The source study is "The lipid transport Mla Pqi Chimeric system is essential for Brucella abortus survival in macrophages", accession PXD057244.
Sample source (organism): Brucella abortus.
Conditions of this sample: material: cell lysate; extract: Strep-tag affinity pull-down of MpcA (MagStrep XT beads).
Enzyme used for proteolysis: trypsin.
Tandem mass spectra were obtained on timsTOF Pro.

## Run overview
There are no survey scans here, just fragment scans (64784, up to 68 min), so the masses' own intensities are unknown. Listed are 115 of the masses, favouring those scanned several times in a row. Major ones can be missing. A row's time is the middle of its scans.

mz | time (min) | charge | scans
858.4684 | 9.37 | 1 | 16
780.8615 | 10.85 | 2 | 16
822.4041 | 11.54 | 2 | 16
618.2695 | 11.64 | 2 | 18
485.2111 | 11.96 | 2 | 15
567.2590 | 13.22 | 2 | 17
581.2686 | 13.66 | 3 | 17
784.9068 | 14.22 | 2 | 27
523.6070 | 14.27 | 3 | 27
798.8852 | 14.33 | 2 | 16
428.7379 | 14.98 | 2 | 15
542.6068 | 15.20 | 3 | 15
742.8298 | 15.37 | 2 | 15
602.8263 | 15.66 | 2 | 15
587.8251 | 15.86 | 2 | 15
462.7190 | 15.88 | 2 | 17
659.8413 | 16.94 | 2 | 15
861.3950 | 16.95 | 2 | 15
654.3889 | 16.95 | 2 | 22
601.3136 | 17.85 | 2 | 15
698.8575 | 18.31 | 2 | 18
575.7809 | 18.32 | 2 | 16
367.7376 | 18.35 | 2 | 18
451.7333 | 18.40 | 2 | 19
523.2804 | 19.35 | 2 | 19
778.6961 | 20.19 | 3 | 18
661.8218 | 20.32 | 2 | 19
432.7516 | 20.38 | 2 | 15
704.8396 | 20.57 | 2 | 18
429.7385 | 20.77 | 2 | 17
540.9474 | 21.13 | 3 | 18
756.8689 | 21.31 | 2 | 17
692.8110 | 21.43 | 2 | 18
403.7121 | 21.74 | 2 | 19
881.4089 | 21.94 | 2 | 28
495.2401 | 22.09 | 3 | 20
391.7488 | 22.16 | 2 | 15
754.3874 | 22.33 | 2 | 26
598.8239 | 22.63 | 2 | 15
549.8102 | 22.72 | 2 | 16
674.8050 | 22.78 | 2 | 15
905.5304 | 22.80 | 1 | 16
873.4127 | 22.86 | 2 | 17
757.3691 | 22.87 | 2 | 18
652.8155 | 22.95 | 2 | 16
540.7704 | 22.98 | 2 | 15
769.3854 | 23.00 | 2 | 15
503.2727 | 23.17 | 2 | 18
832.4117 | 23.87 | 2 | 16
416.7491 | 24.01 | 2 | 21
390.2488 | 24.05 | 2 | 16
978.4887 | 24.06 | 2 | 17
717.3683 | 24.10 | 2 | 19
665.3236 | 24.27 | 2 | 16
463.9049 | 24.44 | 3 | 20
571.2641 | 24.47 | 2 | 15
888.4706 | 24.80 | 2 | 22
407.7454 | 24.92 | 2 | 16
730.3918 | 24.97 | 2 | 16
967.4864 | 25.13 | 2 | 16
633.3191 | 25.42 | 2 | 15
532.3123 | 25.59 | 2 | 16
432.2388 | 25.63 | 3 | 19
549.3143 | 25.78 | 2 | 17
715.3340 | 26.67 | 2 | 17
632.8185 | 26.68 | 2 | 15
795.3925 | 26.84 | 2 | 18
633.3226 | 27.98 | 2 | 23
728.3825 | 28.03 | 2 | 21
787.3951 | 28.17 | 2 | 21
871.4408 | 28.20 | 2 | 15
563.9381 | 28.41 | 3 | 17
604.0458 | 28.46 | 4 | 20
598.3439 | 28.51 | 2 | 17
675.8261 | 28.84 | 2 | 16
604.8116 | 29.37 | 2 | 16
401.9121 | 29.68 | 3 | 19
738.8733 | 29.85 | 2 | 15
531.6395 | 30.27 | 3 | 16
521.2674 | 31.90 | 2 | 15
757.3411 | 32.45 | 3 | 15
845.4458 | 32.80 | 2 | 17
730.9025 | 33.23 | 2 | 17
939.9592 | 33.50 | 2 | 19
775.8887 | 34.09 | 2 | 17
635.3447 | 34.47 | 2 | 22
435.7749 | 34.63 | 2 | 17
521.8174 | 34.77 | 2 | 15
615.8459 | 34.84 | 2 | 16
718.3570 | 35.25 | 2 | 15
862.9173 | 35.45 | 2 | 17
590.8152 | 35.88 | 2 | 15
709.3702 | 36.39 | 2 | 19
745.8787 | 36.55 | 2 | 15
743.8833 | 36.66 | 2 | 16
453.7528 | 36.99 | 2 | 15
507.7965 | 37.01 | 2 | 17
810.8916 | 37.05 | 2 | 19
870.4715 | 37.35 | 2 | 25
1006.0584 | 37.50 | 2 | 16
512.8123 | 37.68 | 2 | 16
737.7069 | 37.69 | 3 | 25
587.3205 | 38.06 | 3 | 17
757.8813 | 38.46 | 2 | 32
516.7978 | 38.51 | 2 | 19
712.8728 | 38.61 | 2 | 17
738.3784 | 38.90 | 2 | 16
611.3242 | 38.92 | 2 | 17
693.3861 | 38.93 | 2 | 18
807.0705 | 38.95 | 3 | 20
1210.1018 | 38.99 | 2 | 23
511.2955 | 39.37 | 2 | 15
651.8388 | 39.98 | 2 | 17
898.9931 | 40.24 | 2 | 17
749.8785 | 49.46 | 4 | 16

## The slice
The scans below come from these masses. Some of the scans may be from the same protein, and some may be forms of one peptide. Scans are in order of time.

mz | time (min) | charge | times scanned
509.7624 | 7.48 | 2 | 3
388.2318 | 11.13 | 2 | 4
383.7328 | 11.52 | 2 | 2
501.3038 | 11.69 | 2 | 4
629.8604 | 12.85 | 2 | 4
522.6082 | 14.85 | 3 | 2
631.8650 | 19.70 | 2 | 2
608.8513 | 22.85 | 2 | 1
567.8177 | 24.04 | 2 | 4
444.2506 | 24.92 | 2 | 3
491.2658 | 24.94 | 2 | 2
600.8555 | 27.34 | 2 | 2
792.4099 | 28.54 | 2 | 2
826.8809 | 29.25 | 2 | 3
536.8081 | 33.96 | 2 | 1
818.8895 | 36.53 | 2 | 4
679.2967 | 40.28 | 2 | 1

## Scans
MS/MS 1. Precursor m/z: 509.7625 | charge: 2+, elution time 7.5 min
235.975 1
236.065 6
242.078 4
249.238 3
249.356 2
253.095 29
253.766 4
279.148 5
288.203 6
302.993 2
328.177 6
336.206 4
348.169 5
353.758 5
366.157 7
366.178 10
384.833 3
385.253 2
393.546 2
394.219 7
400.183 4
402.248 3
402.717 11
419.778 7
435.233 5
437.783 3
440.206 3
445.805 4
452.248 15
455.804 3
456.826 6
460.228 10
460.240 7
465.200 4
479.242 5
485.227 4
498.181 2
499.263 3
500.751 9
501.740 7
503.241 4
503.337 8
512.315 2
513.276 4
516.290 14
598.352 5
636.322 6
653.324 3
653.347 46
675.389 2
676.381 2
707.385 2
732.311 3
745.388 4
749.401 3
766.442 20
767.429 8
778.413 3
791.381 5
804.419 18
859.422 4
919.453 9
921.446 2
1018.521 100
Call: DHIHNNLR
Confidence in the match: 99%
Competing matches: nothing close
From: Ketol-acid reductoisomerase (NADP(+)) (ilvC, Q57CC7)
Peak annotations: 288.203 [y2]; 402.248 [y3]; 516.290 [y4]; 653.347 [y5]; 766.442 [y6]; 452.248 [y7^2]; 253.095 [b2]; 366.178 [b3]; 503.241 [b4]; 499.263 [y4-NH3]; 636.322 [y5-NH3]; 749.401 [y6-NH3]; 348.169 [b3-H2O]; 485.227 [b4-H2O]; 500.751 [prec-H2O^2]; 1018.521 [prec]

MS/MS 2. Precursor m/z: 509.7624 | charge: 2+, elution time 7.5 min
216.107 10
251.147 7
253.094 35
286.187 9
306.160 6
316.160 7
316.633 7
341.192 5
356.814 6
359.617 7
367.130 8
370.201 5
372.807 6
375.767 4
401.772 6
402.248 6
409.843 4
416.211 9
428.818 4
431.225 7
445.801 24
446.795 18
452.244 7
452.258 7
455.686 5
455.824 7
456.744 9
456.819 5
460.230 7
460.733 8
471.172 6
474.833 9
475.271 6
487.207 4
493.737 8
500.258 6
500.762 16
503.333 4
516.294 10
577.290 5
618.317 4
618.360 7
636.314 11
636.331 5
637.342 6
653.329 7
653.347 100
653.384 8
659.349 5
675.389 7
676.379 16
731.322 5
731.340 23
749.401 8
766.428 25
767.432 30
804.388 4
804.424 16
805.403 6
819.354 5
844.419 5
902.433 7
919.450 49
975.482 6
The same precursor as scan 1 and at about the same time. Recurring here: that scan's b2, y3, y4, y5, y6 and y7^2.
Call: DHIHNNLR
Confidence in the match: 99%
Competing matches: nothing close
From: Ketol-acid reductoisomerase (NADP(+)) (ilvC, Q57CC7)
Peak annotations: 402.248 [y3]; 516.294 [y4]; 653.347 [y5]; 766.428 [y6]; 452.244 [y7^2]; 253.094 [b2]; 731.322 [b6]; 844.419 [b7]; 636.314 [y5-NH3]; 749.401 [y6-NH3]; 500.762 [prec-H2O^2]

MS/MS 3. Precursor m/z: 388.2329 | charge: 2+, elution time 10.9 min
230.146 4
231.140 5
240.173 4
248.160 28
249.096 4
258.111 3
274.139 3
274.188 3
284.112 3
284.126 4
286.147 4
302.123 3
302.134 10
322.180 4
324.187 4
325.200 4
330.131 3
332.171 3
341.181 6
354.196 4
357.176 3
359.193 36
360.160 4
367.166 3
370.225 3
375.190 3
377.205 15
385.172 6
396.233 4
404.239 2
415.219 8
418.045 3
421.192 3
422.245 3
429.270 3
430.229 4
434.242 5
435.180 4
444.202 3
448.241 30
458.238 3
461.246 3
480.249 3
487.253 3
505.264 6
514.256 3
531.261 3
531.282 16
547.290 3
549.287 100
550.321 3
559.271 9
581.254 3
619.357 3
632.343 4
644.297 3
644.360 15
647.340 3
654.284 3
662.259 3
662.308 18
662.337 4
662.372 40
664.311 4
Call: IITAETK
Confidence in the match: 99%
Competing matches: nothing close
From: Ketol-acid reductoisomerase (NADP(+)) (ilvC, Q57CC7)
Peak annotations: 248.160 [y2]; 377.205 [y3]; 448.241 [y4]; 549.287 [y5]; 662.372 [y6]; 230.146 [y2-H2O]; 359.193 [y3-H2O]; 430.229 [y4-H2O]; 531.282 [y5-H2O]; 644.360 [y6-H2O]; 284.126 [internal TAE-H2O]; 302.134 [internal TAE]; 415.219 [internal ITAE]

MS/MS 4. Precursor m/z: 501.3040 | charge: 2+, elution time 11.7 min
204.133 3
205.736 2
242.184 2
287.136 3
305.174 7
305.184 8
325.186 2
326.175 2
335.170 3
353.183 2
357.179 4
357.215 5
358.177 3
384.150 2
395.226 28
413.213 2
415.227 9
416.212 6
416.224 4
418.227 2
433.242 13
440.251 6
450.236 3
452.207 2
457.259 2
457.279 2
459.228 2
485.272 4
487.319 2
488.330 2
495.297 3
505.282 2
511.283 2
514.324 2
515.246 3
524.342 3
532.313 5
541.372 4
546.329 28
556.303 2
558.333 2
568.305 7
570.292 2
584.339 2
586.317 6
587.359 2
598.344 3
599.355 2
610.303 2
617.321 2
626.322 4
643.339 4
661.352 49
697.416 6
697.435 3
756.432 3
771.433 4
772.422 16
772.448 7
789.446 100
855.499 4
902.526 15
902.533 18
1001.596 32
Call: VLKDIQTGK
Confidence in the match: 99%
Competing matches: nothing close
From: Ketol-acid reductoisomerase (NADP(+)) (ilvC, Q57CC7)
Peak annotations: 204.133 [y2]; 305.184 [y3]; 433.242 [y4]; 546.329 [y5]; 661.352 [y6]; 789.446 [y7]; 395.226 [y7^2]; 902.533 [y8]; 697.416 [b6]; 855.499 [b8]; 415.227 [y4-H2O]; 416.212 [y4-NH3]; 643.339 [y6-H2O]; 771.433 [y7-H2O]; 772.422 [y7-NH3]; 1001.596 [prec]; 287.136 [internal QTG]; 357.179 [internal DIQ]; 357.215 [internal LKD]; 485.272 [internal KDIQ]

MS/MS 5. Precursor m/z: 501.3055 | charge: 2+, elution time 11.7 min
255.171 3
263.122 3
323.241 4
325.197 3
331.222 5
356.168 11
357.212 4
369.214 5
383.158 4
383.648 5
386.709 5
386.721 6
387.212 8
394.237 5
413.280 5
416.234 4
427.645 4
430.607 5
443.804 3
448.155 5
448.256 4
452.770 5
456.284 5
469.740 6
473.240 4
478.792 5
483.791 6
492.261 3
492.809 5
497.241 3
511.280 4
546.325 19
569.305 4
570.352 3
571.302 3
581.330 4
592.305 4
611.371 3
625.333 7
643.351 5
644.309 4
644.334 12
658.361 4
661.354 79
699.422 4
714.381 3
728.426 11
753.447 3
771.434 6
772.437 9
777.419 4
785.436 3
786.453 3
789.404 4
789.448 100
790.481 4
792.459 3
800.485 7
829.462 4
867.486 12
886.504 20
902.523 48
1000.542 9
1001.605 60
The same precursor as scan 4 and at about the same time. Shared peaks include that scan's y5, y6 and y7.
Call: VLKDIQTGK
Confidence in the match: 99%
Competing matches: nothing close
From: Ketol-acid reductoisomerase (NADP(+)) (ilvC, Q57CC7)
Peak annotations: 546.325 [y5]; 661.354 [y6]; 789.448 [y7]; 456.284 [b4]; 771.434 [y7-H2O]; 323.241 [b3-H2O]; 1001.605 [prec]; 357.212 [internal LKD]

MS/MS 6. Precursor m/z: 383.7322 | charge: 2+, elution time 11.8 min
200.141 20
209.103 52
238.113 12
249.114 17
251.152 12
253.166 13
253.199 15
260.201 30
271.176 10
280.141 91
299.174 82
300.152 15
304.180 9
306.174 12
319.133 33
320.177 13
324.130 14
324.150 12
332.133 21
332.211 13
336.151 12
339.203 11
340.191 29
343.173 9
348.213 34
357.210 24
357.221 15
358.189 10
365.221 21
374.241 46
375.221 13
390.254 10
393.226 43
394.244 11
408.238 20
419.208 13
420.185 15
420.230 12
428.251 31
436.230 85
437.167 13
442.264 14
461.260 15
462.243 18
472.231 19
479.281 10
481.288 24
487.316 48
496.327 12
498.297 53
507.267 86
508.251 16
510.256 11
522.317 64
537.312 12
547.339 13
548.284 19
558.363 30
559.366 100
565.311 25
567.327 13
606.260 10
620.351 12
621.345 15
Call: AHALNLK
Confidence in the match: 99%
Competing matches: nothing close
From: Ketol-acid reductoisomerase (NADP(+)) (ilvC, Q57CC7)
Peak annotations: 260.201 [y2]; 374.241 [y3]; 487.316 [y4]; 558.363 [y5]; 348.213 [y6^2]; 209.103 [b2]; 280.141 [b3]; 393.226 [b4]; 507.267 [b5]; 620.351 [b6]; 357.210 [y3-NH3]; 271.176 [y5-NH3^2]; 375.221 [prec-NH3^2]; 299.174 [internal ALN]; 436.230 [internal HALN]

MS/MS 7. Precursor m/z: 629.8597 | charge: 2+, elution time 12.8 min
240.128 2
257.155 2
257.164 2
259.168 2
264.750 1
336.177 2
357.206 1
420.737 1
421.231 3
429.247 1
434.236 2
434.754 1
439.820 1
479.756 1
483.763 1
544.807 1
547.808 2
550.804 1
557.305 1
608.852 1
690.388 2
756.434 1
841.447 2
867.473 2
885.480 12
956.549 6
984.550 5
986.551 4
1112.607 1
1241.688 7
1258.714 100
Call: VALREGSATVQK
Confidence in the match: 99%
Competing matches: nothing close
From: Ketol-acid reductoisomerase (NADP(+)) (ilvC, Q57CC7)
Peak annotations: 544.807 [y10^2]; 885.480 [b9]; 984.550 [b10]; 1112.607 [b11]; 479.756 [y9-NH3^2]; 867.473 [b9-H2O]; 434.236 [b9-H2O^2]; 547.808 [b11-H2O^2]; 956.549 [a10]; 1258.714 [prec]

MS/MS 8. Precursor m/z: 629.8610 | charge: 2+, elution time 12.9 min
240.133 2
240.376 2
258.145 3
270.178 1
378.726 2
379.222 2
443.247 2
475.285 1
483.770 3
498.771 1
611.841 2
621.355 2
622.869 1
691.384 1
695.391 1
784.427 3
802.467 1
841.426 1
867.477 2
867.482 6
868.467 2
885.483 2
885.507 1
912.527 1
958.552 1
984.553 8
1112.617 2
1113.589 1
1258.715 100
Same precursor as scan 7 and at about the same time. The peaks in common include that scan's b9, b10 and b11.
Call: VALREGSATVQK
Confidence in the match: 90%
Competing matches: nothing close
From: Ketol-acid reductoisomerase (NADP(+)) (ilvC, Q57CC7)
Peak annotations: 475.285 [y4]; 784.427 [b8]; 885.483 [b9]; 443.247 [b9^2]; 984.553 [b10]; 1112.617 [b11]; 258.145 [y2-NH3]; 695.391 [b7-H2O]; 867.477 [b9-H2O]; 868.467 [b9-NH3]; 483.770 [b10-H2O^2]; 621.355 [prec-NH3^2]; 1258.715 [prec]

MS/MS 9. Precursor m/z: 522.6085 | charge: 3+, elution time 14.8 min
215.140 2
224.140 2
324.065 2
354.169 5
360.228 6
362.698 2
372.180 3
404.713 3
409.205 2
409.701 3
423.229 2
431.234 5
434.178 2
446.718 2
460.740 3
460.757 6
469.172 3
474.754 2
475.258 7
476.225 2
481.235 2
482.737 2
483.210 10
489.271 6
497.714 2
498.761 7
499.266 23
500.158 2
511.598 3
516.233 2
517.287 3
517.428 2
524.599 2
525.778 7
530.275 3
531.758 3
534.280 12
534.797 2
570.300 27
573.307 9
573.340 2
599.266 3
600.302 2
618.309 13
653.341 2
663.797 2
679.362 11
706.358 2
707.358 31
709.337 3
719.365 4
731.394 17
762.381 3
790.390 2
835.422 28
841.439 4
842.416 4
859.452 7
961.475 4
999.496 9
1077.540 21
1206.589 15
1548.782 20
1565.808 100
Call: RLNDAHQIEEVGGK
Confidence in the match: 99%
Competing matches: nothing close
From: Ketol-acid reductoisomerase (NADP(+)) (ilvC, Q57CC7)
Peak annotations: 360.228 [y4]; 489.271 [y5]; 618.309 [y6]; 731.394 [y7]; 859.452 [y8]; 498.761 [y9^2]; 534.280 [y10^2]; 499.266 [b4]; 570.300 [b5]; 707.358 [b6]; 835.422 [b7]; 474.754 [b8^2]; 1077.540 [b9]; 1206.589 [b10]; 653.341 [b11^2]; 600.302 [y6-H2O]; 841.439 [y8-H2O]; 842.416 [y8-NH3]; 409.205 [b7-H2O^2]; 409.701 [b7-NH3^2]; 530.275 [b9-H2O^2]; 679.362 [a6]; 1565.808 [prec]; 354.169 [internal IEE-H2O]; 372.180 [internal IEE]

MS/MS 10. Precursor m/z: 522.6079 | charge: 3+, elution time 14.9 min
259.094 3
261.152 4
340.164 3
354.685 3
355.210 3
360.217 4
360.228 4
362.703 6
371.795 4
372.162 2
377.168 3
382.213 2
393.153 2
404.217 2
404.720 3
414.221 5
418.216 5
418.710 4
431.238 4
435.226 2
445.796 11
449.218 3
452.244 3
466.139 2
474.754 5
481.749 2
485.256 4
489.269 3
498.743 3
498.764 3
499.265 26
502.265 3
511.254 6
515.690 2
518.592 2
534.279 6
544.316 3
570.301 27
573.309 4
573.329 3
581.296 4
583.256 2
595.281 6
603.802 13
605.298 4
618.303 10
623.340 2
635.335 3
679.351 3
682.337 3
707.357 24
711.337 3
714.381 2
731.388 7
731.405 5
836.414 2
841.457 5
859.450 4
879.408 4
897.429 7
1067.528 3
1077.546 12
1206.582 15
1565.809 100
Same precursor as scan 9 and at about the same time. Recurring here: scan 9's b10, y4, y5, y6, y7, y8, y9^2 and y10^2.
Call: RLNDAHQIEEVGGK
Confidence in the match: 99%
Competing matches: nothing close
From: Ketol-acid reductoisomerase (NADP(+)) (ilvC, Q57CC7)
Peak annotations: 261.152 [y3]; 360.228 [y4]; 489.269 [y5]; 618.303 [y6]; 731.388 [y7]; 859.450 [y8]; 498.764 [y9^2]; 1067.528 [y10]; 534.279 [y10^2]; 499.265 [b4]; 570.301 [b5]; 707.357 [b6]; 418.216 [b7^2]; 474.754 [b8^2]; 1077.546 [b9]; 1206.582 [b10]; 603.802 [b10^2]; 841.457 [y8-H2O]; 595.281 [b10-NH3^2]; 1565.809 [prec]; 259.094 [internal EE]

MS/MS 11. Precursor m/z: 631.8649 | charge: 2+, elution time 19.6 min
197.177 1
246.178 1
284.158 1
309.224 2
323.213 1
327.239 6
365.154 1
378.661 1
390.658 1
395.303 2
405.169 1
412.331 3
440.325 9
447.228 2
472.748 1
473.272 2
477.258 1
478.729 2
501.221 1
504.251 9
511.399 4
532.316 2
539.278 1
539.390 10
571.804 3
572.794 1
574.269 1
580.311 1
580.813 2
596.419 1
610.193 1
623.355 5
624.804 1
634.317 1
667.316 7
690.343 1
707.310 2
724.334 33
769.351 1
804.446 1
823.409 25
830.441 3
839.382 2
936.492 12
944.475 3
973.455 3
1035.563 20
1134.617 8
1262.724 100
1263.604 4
Call: KVVIVGYGSQGR
Confidence in the match: 99%
Competing matches: nothing close
From: Ketol-acid reductoisomerase (NADP(+)) (ilvC, Q57CC7)
Peak annotations: 447.228 [y4]; 504.251 [y5]; 667.316 [y6]; 724.334 [y7]; 823.409 [y8]; 936.492 [y9]; 1035.563 [y10]; 1134.617 [y11]; 327.239 [b3]; 440.325 [b4]; 539.390 [b5]; 596.419 [b6]; 707.310 [y7-NH3]; 309.224 [b3-H2O]; 412.331 [a4]; 511.399 [a5]; 623.355 [prec-NH3^2]; 1262.724 [prec]

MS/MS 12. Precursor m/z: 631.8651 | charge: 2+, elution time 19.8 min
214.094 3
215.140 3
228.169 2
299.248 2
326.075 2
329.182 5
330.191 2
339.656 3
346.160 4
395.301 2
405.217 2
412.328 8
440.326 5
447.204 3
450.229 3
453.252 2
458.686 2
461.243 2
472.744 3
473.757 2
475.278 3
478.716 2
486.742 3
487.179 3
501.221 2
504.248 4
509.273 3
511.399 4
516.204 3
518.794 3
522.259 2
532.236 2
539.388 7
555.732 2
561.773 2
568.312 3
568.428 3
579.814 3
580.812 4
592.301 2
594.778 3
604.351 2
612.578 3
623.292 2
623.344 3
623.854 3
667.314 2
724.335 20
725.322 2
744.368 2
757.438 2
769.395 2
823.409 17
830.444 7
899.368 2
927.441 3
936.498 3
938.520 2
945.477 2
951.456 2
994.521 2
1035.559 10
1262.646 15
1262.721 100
Same precursor as scan 11 and at about the same time. Shared peaks include scan 11's b4, b5, y5, y6, y7, y8, y9 and y10.
Call: KVVIVGYGSQGR
Confidence in the match: 99%
Competing matches: nothing close
From: Ketol-acid reductoisomerase (NADP(+)) (ilvC, Q57CC7)
Peak annotations: 504.248 [y5]; 667.314 [y6]; 724.335 [y7]; 823.409 [y8]; 936.498 [y9]; 1035.559 [y10]; 228.169 [b2]; 440.326 [b4]; 539.388 [b5]; 509.273 [y10-H2O^2]; 299.248 [a3]; 412.328 [a4]; 511.399 [a5]; 623.344 [prec-NH3^2]; 1262.721 [prec]

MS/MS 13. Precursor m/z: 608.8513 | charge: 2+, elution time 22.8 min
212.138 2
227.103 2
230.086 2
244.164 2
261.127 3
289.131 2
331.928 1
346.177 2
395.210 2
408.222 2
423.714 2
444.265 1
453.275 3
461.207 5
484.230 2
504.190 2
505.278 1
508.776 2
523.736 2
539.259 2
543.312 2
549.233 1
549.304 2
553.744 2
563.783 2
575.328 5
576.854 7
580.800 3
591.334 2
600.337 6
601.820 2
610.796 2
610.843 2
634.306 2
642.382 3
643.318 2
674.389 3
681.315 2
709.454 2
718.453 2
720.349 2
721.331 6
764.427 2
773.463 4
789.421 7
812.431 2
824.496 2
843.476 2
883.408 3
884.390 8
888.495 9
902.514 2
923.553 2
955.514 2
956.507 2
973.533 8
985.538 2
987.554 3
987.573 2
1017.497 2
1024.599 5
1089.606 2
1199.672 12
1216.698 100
Call: KTVDVVM(+15.99)IAPK
Confidence in the match: 99%
Competing matches: nothing close
From: Ketol-acid reductoisomerase (NADP(+)) (ilvC, Q57CC7)
Peak annotations: 244.164 [y2]; 575.328 [y5]; 674.389 [y6]; 773.463 [y7]; 888.495 [y8]; 987.554 [y9]; 543.312 [b5]; 642.382 [b6]; 789.421 [b7]; 395.210 [b7^2]; 902.514 [b8]; 973.533 [b9]; 923.553 [y9-CH4SO]; 1024.599 [y10-CH4SO]; 212.138 [b2-H2O]; 955.514 [b9-H2O]; 956.507 [b9-NH3]; 576.854 [prec-CH4SO^2]; 600.337 [prec-NH3^2]; 1216.698 [prec]; 346.177 [internal VVM(+15.99)]; 461.207 [internal DVVM(+15.99)]

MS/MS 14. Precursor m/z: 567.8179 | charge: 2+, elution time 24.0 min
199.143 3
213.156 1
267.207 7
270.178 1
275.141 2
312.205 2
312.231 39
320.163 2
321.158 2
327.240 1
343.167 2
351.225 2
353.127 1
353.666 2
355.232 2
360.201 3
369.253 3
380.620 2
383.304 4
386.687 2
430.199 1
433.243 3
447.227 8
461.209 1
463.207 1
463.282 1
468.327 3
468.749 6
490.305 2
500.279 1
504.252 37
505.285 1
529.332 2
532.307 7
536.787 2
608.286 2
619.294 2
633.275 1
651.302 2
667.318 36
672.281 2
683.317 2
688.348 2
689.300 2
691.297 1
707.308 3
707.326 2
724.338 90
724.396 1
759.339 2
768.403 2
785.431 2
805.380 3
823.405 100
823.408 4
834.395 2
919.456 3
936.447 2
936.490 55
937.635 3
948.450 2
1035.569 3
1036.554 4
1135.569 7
Compared with scan 11, the neutral mass is about 128.09 Da lighter. The peaks in common include that scan's y4, y5, y6, y7, y8, y9 and y10. Moved by the same mass: scan 11's b3 to 199.143 (b2 here), b4 to 312.231 (b3 here), b6 to 468.327 (b5 here).
Call: VVIVGYGSQGR
Confidence in the match: 99%
Competing matches: nothing close
From: Ketol-acid reductoisomerase (NADP(+)) (ilvC, Q57CC7)
Peak annotations: 360.201 [y3]; 447.227 [y4]; 504.252 [y5]; 667.318 [y6]; 724.338 [y7]; 823.405 [y8]; 936.490 [y9]; 468.749 [y9^2]; 1035.569 [y10]; 199.143 [b2]; 312.231 [b3]; 468.327 [b5]; 343.167 [y3-NH3]; 430.199 [y4-NH3]; 707.308 [y7-NH3]; 353.666 [y7-H2O^2]; 919.456 [y9-NH3]; 320.163 [internal VGY]; 369.253 [internal VIVG]; 433.243 [internal IVGY]

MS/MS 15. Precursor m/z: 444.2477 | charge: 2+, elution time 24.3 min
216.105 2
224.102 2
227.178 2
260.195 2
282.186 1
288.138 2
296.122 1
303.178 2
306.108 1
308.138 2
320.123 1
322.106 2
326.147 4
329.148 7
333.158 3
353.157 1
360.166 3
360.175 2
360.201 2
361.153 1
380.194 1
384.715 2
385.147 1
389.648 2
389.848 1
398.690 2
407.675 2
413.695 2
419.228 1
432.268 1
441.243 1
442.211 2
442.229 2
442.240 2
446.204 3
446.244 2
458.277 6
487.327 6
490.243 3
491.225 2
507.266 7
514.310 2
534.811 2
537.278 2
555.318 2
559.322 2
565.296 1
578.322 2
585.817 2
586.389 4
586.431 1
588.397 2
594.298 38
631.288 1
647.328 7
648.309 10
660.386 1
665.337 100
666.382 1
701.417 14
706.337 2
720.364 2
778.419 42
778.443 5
Call: DADVNLIK
Confidence in the match: 90%
Competing matches: nothing close
From: Ketol-acid reductoisomerase (NADP(+)) (ilvC, Q57CC7)
Peak annotations: 260.195 [y2]; 487.327 [y4]; 586.389 [y5]; 701.417 [y6]

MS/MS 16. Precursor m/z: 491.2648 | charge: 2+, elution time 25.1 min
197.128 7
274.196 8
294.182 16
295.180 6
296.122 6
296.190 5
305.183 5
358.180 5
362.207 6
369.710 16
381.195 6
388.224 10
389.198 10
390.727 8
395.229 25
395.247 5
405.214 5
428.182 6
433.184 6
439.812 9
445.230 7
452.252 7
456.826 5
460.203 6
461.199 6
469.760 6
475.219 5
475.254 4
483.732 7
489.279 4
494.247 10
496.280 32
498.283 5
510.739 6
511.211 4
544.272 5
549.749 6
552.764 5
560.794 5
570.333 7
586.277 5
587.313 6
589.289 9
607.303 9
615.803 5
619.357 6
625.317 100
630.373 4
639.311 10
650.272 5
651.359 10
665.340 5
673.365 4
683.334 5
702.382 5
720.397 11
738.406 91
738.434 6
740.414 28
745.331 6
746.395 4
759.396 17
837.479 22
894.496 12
Call: SGVIETTFK
Confidence in the match: 99%
Competing matches: nothing close
From: Ketol-acid reductoisomerase (NADP(+)) (ilvC, Q57CC7)
Peak annotations: 294.182 [y2]; 395.229 [y3]; 496.280 [y4]; 625.317 [y5]; 738.406 [y6]; 369.710 [y6^2]; 837.479 [y7]; 894.496 [y8]; 587.313 [b6]; 607.303 [y5-H2O]; 720.397 [y6-H2O]; 445.230 [internal IETT]

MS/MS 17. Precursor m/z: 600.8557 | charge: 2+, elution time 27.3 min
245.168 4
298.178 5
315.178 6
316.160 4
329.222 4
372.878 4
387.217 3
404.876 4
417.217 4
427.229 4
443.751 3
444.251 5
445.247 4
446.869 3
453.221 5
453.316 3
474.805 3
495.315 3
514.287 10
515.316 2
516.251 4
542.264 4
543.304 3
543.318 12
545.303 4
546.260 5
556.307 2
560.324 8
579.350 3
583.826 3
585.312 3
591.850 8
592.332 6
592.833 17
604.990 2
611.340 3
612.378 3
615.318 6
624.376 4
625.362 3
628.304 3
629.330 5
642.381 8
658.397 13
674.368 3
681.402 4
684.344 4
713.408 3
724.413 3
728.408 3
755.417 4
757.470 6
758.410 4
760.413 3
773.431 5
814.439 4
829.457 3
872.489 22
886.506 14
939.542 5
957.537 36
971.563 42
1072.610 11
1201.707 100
Compared with scan 13, the neutral mass is about 15.99 Da lighter. Recurring here: scan 13's b5 and b6. Moved by the same mass, divided by the ion's charge: that scan's b7 to 773.431, b7^2 to 387.217, b8 to 886.506, b9 to 957.537, y6 to 658.397.
Call: KTVDVVMIAPK
Confidence in the match: 99%
Competing matches: nothing close
From: Ketol-acid reductoisomerase (NADP(+)) (ilvC, Q57CC7)
Peak annotations: 658.397 [y6]; 757.470 [y7]; 872.489 [y8]; 971.563 [y9]; 1072.610 [y10]; 329.222 [b3]; 444.251 [b4]; 543.318 [b5]; 642.381 [b6]; 773.431 [b7]; 387.217 [b7^2]; 886.506 [b8]; 443.751 [b8^2]; 957.537 [b9]; 298.178 [y3-NH3]; 624.376 [b6-H2O]; 625.362 [b6-NH3]; 755.417 [b7-H2O]; 939.542 [b9-H2O]; 591.850 [prec-H2O^2]; 592.332 [prec-NH3^2]

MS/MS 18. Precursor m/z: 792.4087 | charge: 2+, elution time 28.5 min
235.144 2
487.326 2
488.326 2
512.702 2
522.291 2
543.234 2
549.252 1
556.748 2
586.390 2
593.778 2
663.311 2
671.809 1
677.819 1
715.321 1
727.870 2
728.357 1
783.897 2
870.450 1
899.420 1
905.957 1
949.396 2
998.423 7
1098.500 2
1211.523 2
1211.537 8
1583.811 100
Call: VYYDRDADVNLIK
Confidence in the match: 90%
Competing matches: nothing close
From: Ketol-acid reductoisomerase (NADP(+)) (ilvC, Q57CC7)
Peak annotations: 487.326 [y4]; 586.390 [y5]; 522.291 [y9^2]; 998.423 [b8]; 549.252 [b9^2]; 1211.537 [b10]; 870.450 [y8-NH3]; 235.144 [a2]; 783.897 [prec-NH3^2]; 1583.811 [prec]

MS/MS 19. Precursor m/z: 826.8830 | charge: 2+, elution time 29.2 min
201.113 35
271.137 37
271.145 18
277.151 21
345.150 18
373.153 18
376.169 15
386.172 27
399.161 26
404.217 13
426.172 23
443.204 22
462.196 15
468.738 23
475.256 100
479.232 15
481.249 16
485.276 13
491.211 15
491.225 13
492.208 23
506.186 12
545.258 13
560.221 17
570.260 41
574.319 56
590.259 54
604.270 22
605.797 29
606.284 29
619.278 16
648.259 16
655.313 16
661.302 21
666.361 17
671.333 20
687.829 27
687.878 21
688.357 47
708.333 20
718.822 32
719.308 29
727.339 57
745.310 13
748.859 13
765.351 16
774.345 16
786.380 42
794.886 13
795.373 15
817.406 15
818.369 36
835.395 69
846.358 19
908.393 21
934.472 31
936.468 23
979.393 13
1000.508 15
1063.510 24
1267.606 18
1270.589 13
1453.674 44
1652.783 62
Call: AQADGFEVM(+15.99)NVADAAK
Confidence in the match: 99%
Competing matches: nothing close
From: Ketol-acid reductoisomerase (NADP(+)) (ilvC, Q57CC7)
Peak annotations: 404.217 [y4]; 475.256 [y5]; 574.319 [y6]; 688.357 [y7]; 835.395 [y8]; 934.472 [y9]; 1063.510 [y10]; 605.797 [y11^2]; 1267.606 [y12]; 1453.674 [y14]; 727.339 [y14^2]; 271.137 [b3]; 386.172 [b4]; 590.259 [b6]; 719.308 [b7]; 818.369 [b8]; 671.333 [y7-NH3]; 817.406 [y8-H2O]; 718.822 [y14-NH3^2]; 426.172 [b5-NH3]; 794.886 [prec-CH4SO^2]

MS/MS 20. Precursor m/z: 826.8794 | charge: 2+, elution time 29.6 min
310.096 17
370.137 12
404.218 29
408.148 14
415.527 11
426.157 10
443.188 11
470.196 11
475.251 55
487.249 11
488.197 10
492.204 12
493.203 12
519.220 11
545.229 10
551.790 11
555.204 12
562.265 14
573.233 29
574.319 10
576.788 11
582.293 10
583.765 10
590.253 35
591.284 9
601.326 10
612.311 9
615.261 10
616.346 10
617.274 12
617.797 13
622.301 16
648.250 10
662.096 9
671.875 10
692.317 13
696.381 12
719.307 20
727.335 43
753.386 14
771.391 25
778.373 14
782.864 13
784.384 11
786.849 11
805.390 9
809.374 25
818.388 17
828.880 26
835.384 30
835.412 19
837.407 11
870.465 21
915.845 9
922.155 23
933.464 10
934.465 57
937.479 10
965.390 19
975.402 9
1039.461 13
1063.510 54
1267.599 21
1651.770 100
Same precursor as scan 19 and at about the same time. Recurring here: scan 19's b7, y4, y5, y6, y9, y10, y12 and y14^2.
Call: AQADGFEVM(+15.99)NVADAAK
Confidence in the match: 99%
Competing matches: nothing close
From: Ketol-acid reductoisomerase (NADP(+)) (ilvC, Q57CC7)
Peak annotations: 404.218 [y4]; 475.251 [y5]; 574.319 [y6]; 934.465 [y9]; 1063.510 [y10]; 1267.599 [y12]; 727.335 [y14^2]; 443.188 [b5]; 590.253 [b6]; 719.307 [b7]; 870.465 [y9-CH4SO]; 426.157 [b5-NH3]; 573.233 [b6-NH3]; 562.265 [a6]

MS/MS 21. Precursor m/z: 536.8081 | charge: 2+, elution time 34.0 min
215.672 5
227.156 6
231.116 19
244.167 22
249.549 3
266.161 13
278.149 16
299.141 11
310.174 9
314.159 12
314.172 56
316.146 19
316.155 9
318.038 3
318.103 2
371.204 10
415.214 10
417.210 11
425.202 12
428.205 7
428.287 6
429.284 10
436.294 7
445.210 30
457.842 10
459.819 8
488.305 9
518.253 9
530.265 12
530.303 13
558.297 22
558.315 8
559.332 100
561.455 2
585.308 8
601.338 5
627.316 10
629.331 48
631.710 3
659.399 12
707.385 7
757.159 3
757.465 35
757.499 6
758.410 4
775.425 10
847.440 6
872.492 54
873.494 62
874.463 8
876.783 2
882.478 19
Compared with scan 17, this peptide measures about 128.10 Da lighter. Shared peaks include that scan's y7 and y8. Moved by the same mass: scan 17's b4 to 316.155 (b3 here), b5 to 415.214 (b4 here), b8 to 758.410 (b7 here).
Call: TVDVVMIAPK
Confidence in the match: 99%
Competing matches: nothing close
From: Ketol-acid reductoisomerase (NADP(+)) (ilvC, Q57CC7)
Peak annotations: 244.167 [y2]; 428.287 [y4]; 559.332 [y5]; 757.465 [y7]; 872.492 [y8]; 316.155 [b3]; 415.214 [b4]; 758.410 [b7]; 627.316 [b6-H2O]; 314.172 [internal VDV]; 445.210 [internal DVVM]

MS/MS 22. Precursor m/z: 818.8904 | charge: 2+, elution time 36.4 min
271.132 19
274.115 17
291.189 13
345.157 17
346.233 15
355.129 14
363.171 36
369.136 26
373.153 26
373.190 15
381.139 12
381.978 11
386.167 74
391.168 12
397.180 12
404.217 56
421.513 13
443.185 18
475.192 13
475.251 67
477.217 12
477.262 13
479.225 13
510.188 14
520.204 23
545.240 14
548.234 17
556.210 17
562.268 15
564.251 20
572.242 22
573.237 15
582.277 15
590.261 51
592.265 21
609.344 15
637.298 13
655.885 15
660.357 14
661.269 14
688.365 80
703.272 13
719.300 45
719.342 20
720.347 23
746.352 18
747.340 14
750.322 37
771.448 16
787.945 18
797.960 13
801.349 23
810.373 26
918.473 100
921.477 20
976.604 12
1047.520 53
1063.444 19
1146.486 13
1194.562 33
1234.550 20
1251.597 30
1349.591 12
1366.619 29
Compared with scan 20, this peptide measures about 15.98 Da lighter. Recurring here: scan 20's b5, b6, b7, y4 and y5. Shifted by that mass, divided by the ion's charge: that scan's y9 to 918.473, y10 to 1047.520, y12 to 1251.597, y14^2 to 719.342.
Call: AQADGFEVMNVADAAK
Confidence in the match: 99%
Competing matches: nothing close
From: Ketol-acid reductoisomerase (NADP(+)) (ilvC, Q57CC7)
Peak annotations: 404.217 [y4]; 475.251 [y5]; 688.365 [y7]; 918.473 [y9]; 1047.520 [y10]; 1194.562 [y11]; 1251.597 [y12]; 1366.619 [y13]; 719.342 [y14^2]; 386.167 [b4]; 443.185 [b5]; 590.261 [b6]; 719.300 [b7]; 1063.444 [b10]; 1349.591 [y13-NH3]; 369.136 [b4-NH3]; 572.242 [b6-H2O]; 573.237 [b6-NH3]; 801.349 [b8-NH3]; 810.373 [prec-NH3^2]; 345.157 [internal VMN]

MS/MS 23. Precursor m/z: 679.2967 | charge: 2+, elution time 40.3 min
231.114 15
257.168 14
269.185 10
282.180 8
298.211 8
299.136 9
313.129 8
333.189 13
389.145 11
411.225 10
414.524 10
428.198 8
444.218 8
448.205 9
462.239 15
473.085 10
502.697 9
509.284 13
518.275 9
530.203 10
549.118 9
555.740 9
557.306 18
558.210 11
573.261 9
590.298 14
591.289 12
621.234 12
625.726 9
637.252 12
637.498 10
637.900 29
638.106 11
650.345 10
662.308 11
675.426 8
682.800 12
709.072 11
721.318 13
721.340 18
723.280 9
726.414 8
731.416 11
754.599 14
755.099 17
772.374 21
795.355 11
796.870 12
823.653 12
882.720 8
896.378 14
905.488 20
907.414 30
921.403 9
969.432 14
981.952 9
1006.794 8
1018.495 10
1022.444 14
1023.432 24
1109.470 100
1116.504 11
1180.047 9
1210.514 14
Call: FTSDWMQEWK
Confidence in the match: 99%
Competing matches: nothing close
From: Ketol-acid reductoisomerase (NADP(+)) (ilvC, Q57CC7)
Peak annotations: 333.189 [y2]; 462.239 [y3]; 590.298 [y4]; 721.340 [y5]; 907.414 [y6]; 1022.444 [y7]; 1109.470 [y8]; 1210.514 [y9]; 637.252 [b5]; 896.378 [b7]; 444.218 [y3-H2O]; 573.261 [y4-NH3]; 231.114 [b2-H2O]; 389.145 [internal SDW]

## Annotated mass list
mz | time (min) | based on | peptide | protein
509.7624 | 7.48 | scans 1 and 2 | DHIHNNLR | ilvC
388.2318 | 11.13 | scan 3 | IITAETK | ilvC
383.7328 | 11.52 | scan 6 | AHALNLK | ilvC
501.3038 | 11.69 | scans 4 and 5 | VLKDIQTGK | ilvC
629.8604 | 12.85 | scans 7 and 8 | VALREGSATVQK | ilvC
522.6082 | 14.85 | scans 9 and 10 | RLNDAHQIEEVGGK | ilvC
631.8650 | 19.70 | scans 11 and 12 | KVVIVGYGSQGR | ilvC
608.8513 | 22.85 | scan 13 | KTVDVVM(+15.99)IAPK | ilvC
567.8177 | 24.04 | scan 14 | VVIVGYGSQGR | ilvC
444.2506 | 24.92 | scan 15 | DADVNLIK | ilvC
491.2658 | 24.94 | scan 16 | SGVIETTFK | ilvC
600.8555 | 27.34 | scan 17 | KTVDVVMIAPK | ilvC
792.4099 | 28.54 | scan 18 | VYYDRDADVNLIK | ilvC
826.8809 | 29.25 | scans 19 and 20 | AQADGFEVM(+15.99)NVADAAK | ilvC
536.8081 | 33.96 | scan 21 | TVDVVMIAPK | ilvC
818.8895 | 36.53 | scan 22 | AQADGFEVMNVADAAK | ilvC
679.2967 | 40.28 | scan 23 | FTSDWMQEWK | ilvC

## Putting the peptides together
- Scans 1, 2, 3, 4, 5, 6, 7, 8, 9, 10, 11, 12, 13, 14, 15, 16, 17, 18, 19, 20, 21, 22 and 23: 15 peptides of Ketol-acid reductoisomerase (NADP(+)) (ilvC, Q57CC7). These scans cover residues 3-15, 18-36, 45-72, 92-99, 121-131, 177-185, 266-272, 278-296 and 307-320 of its 339 residues.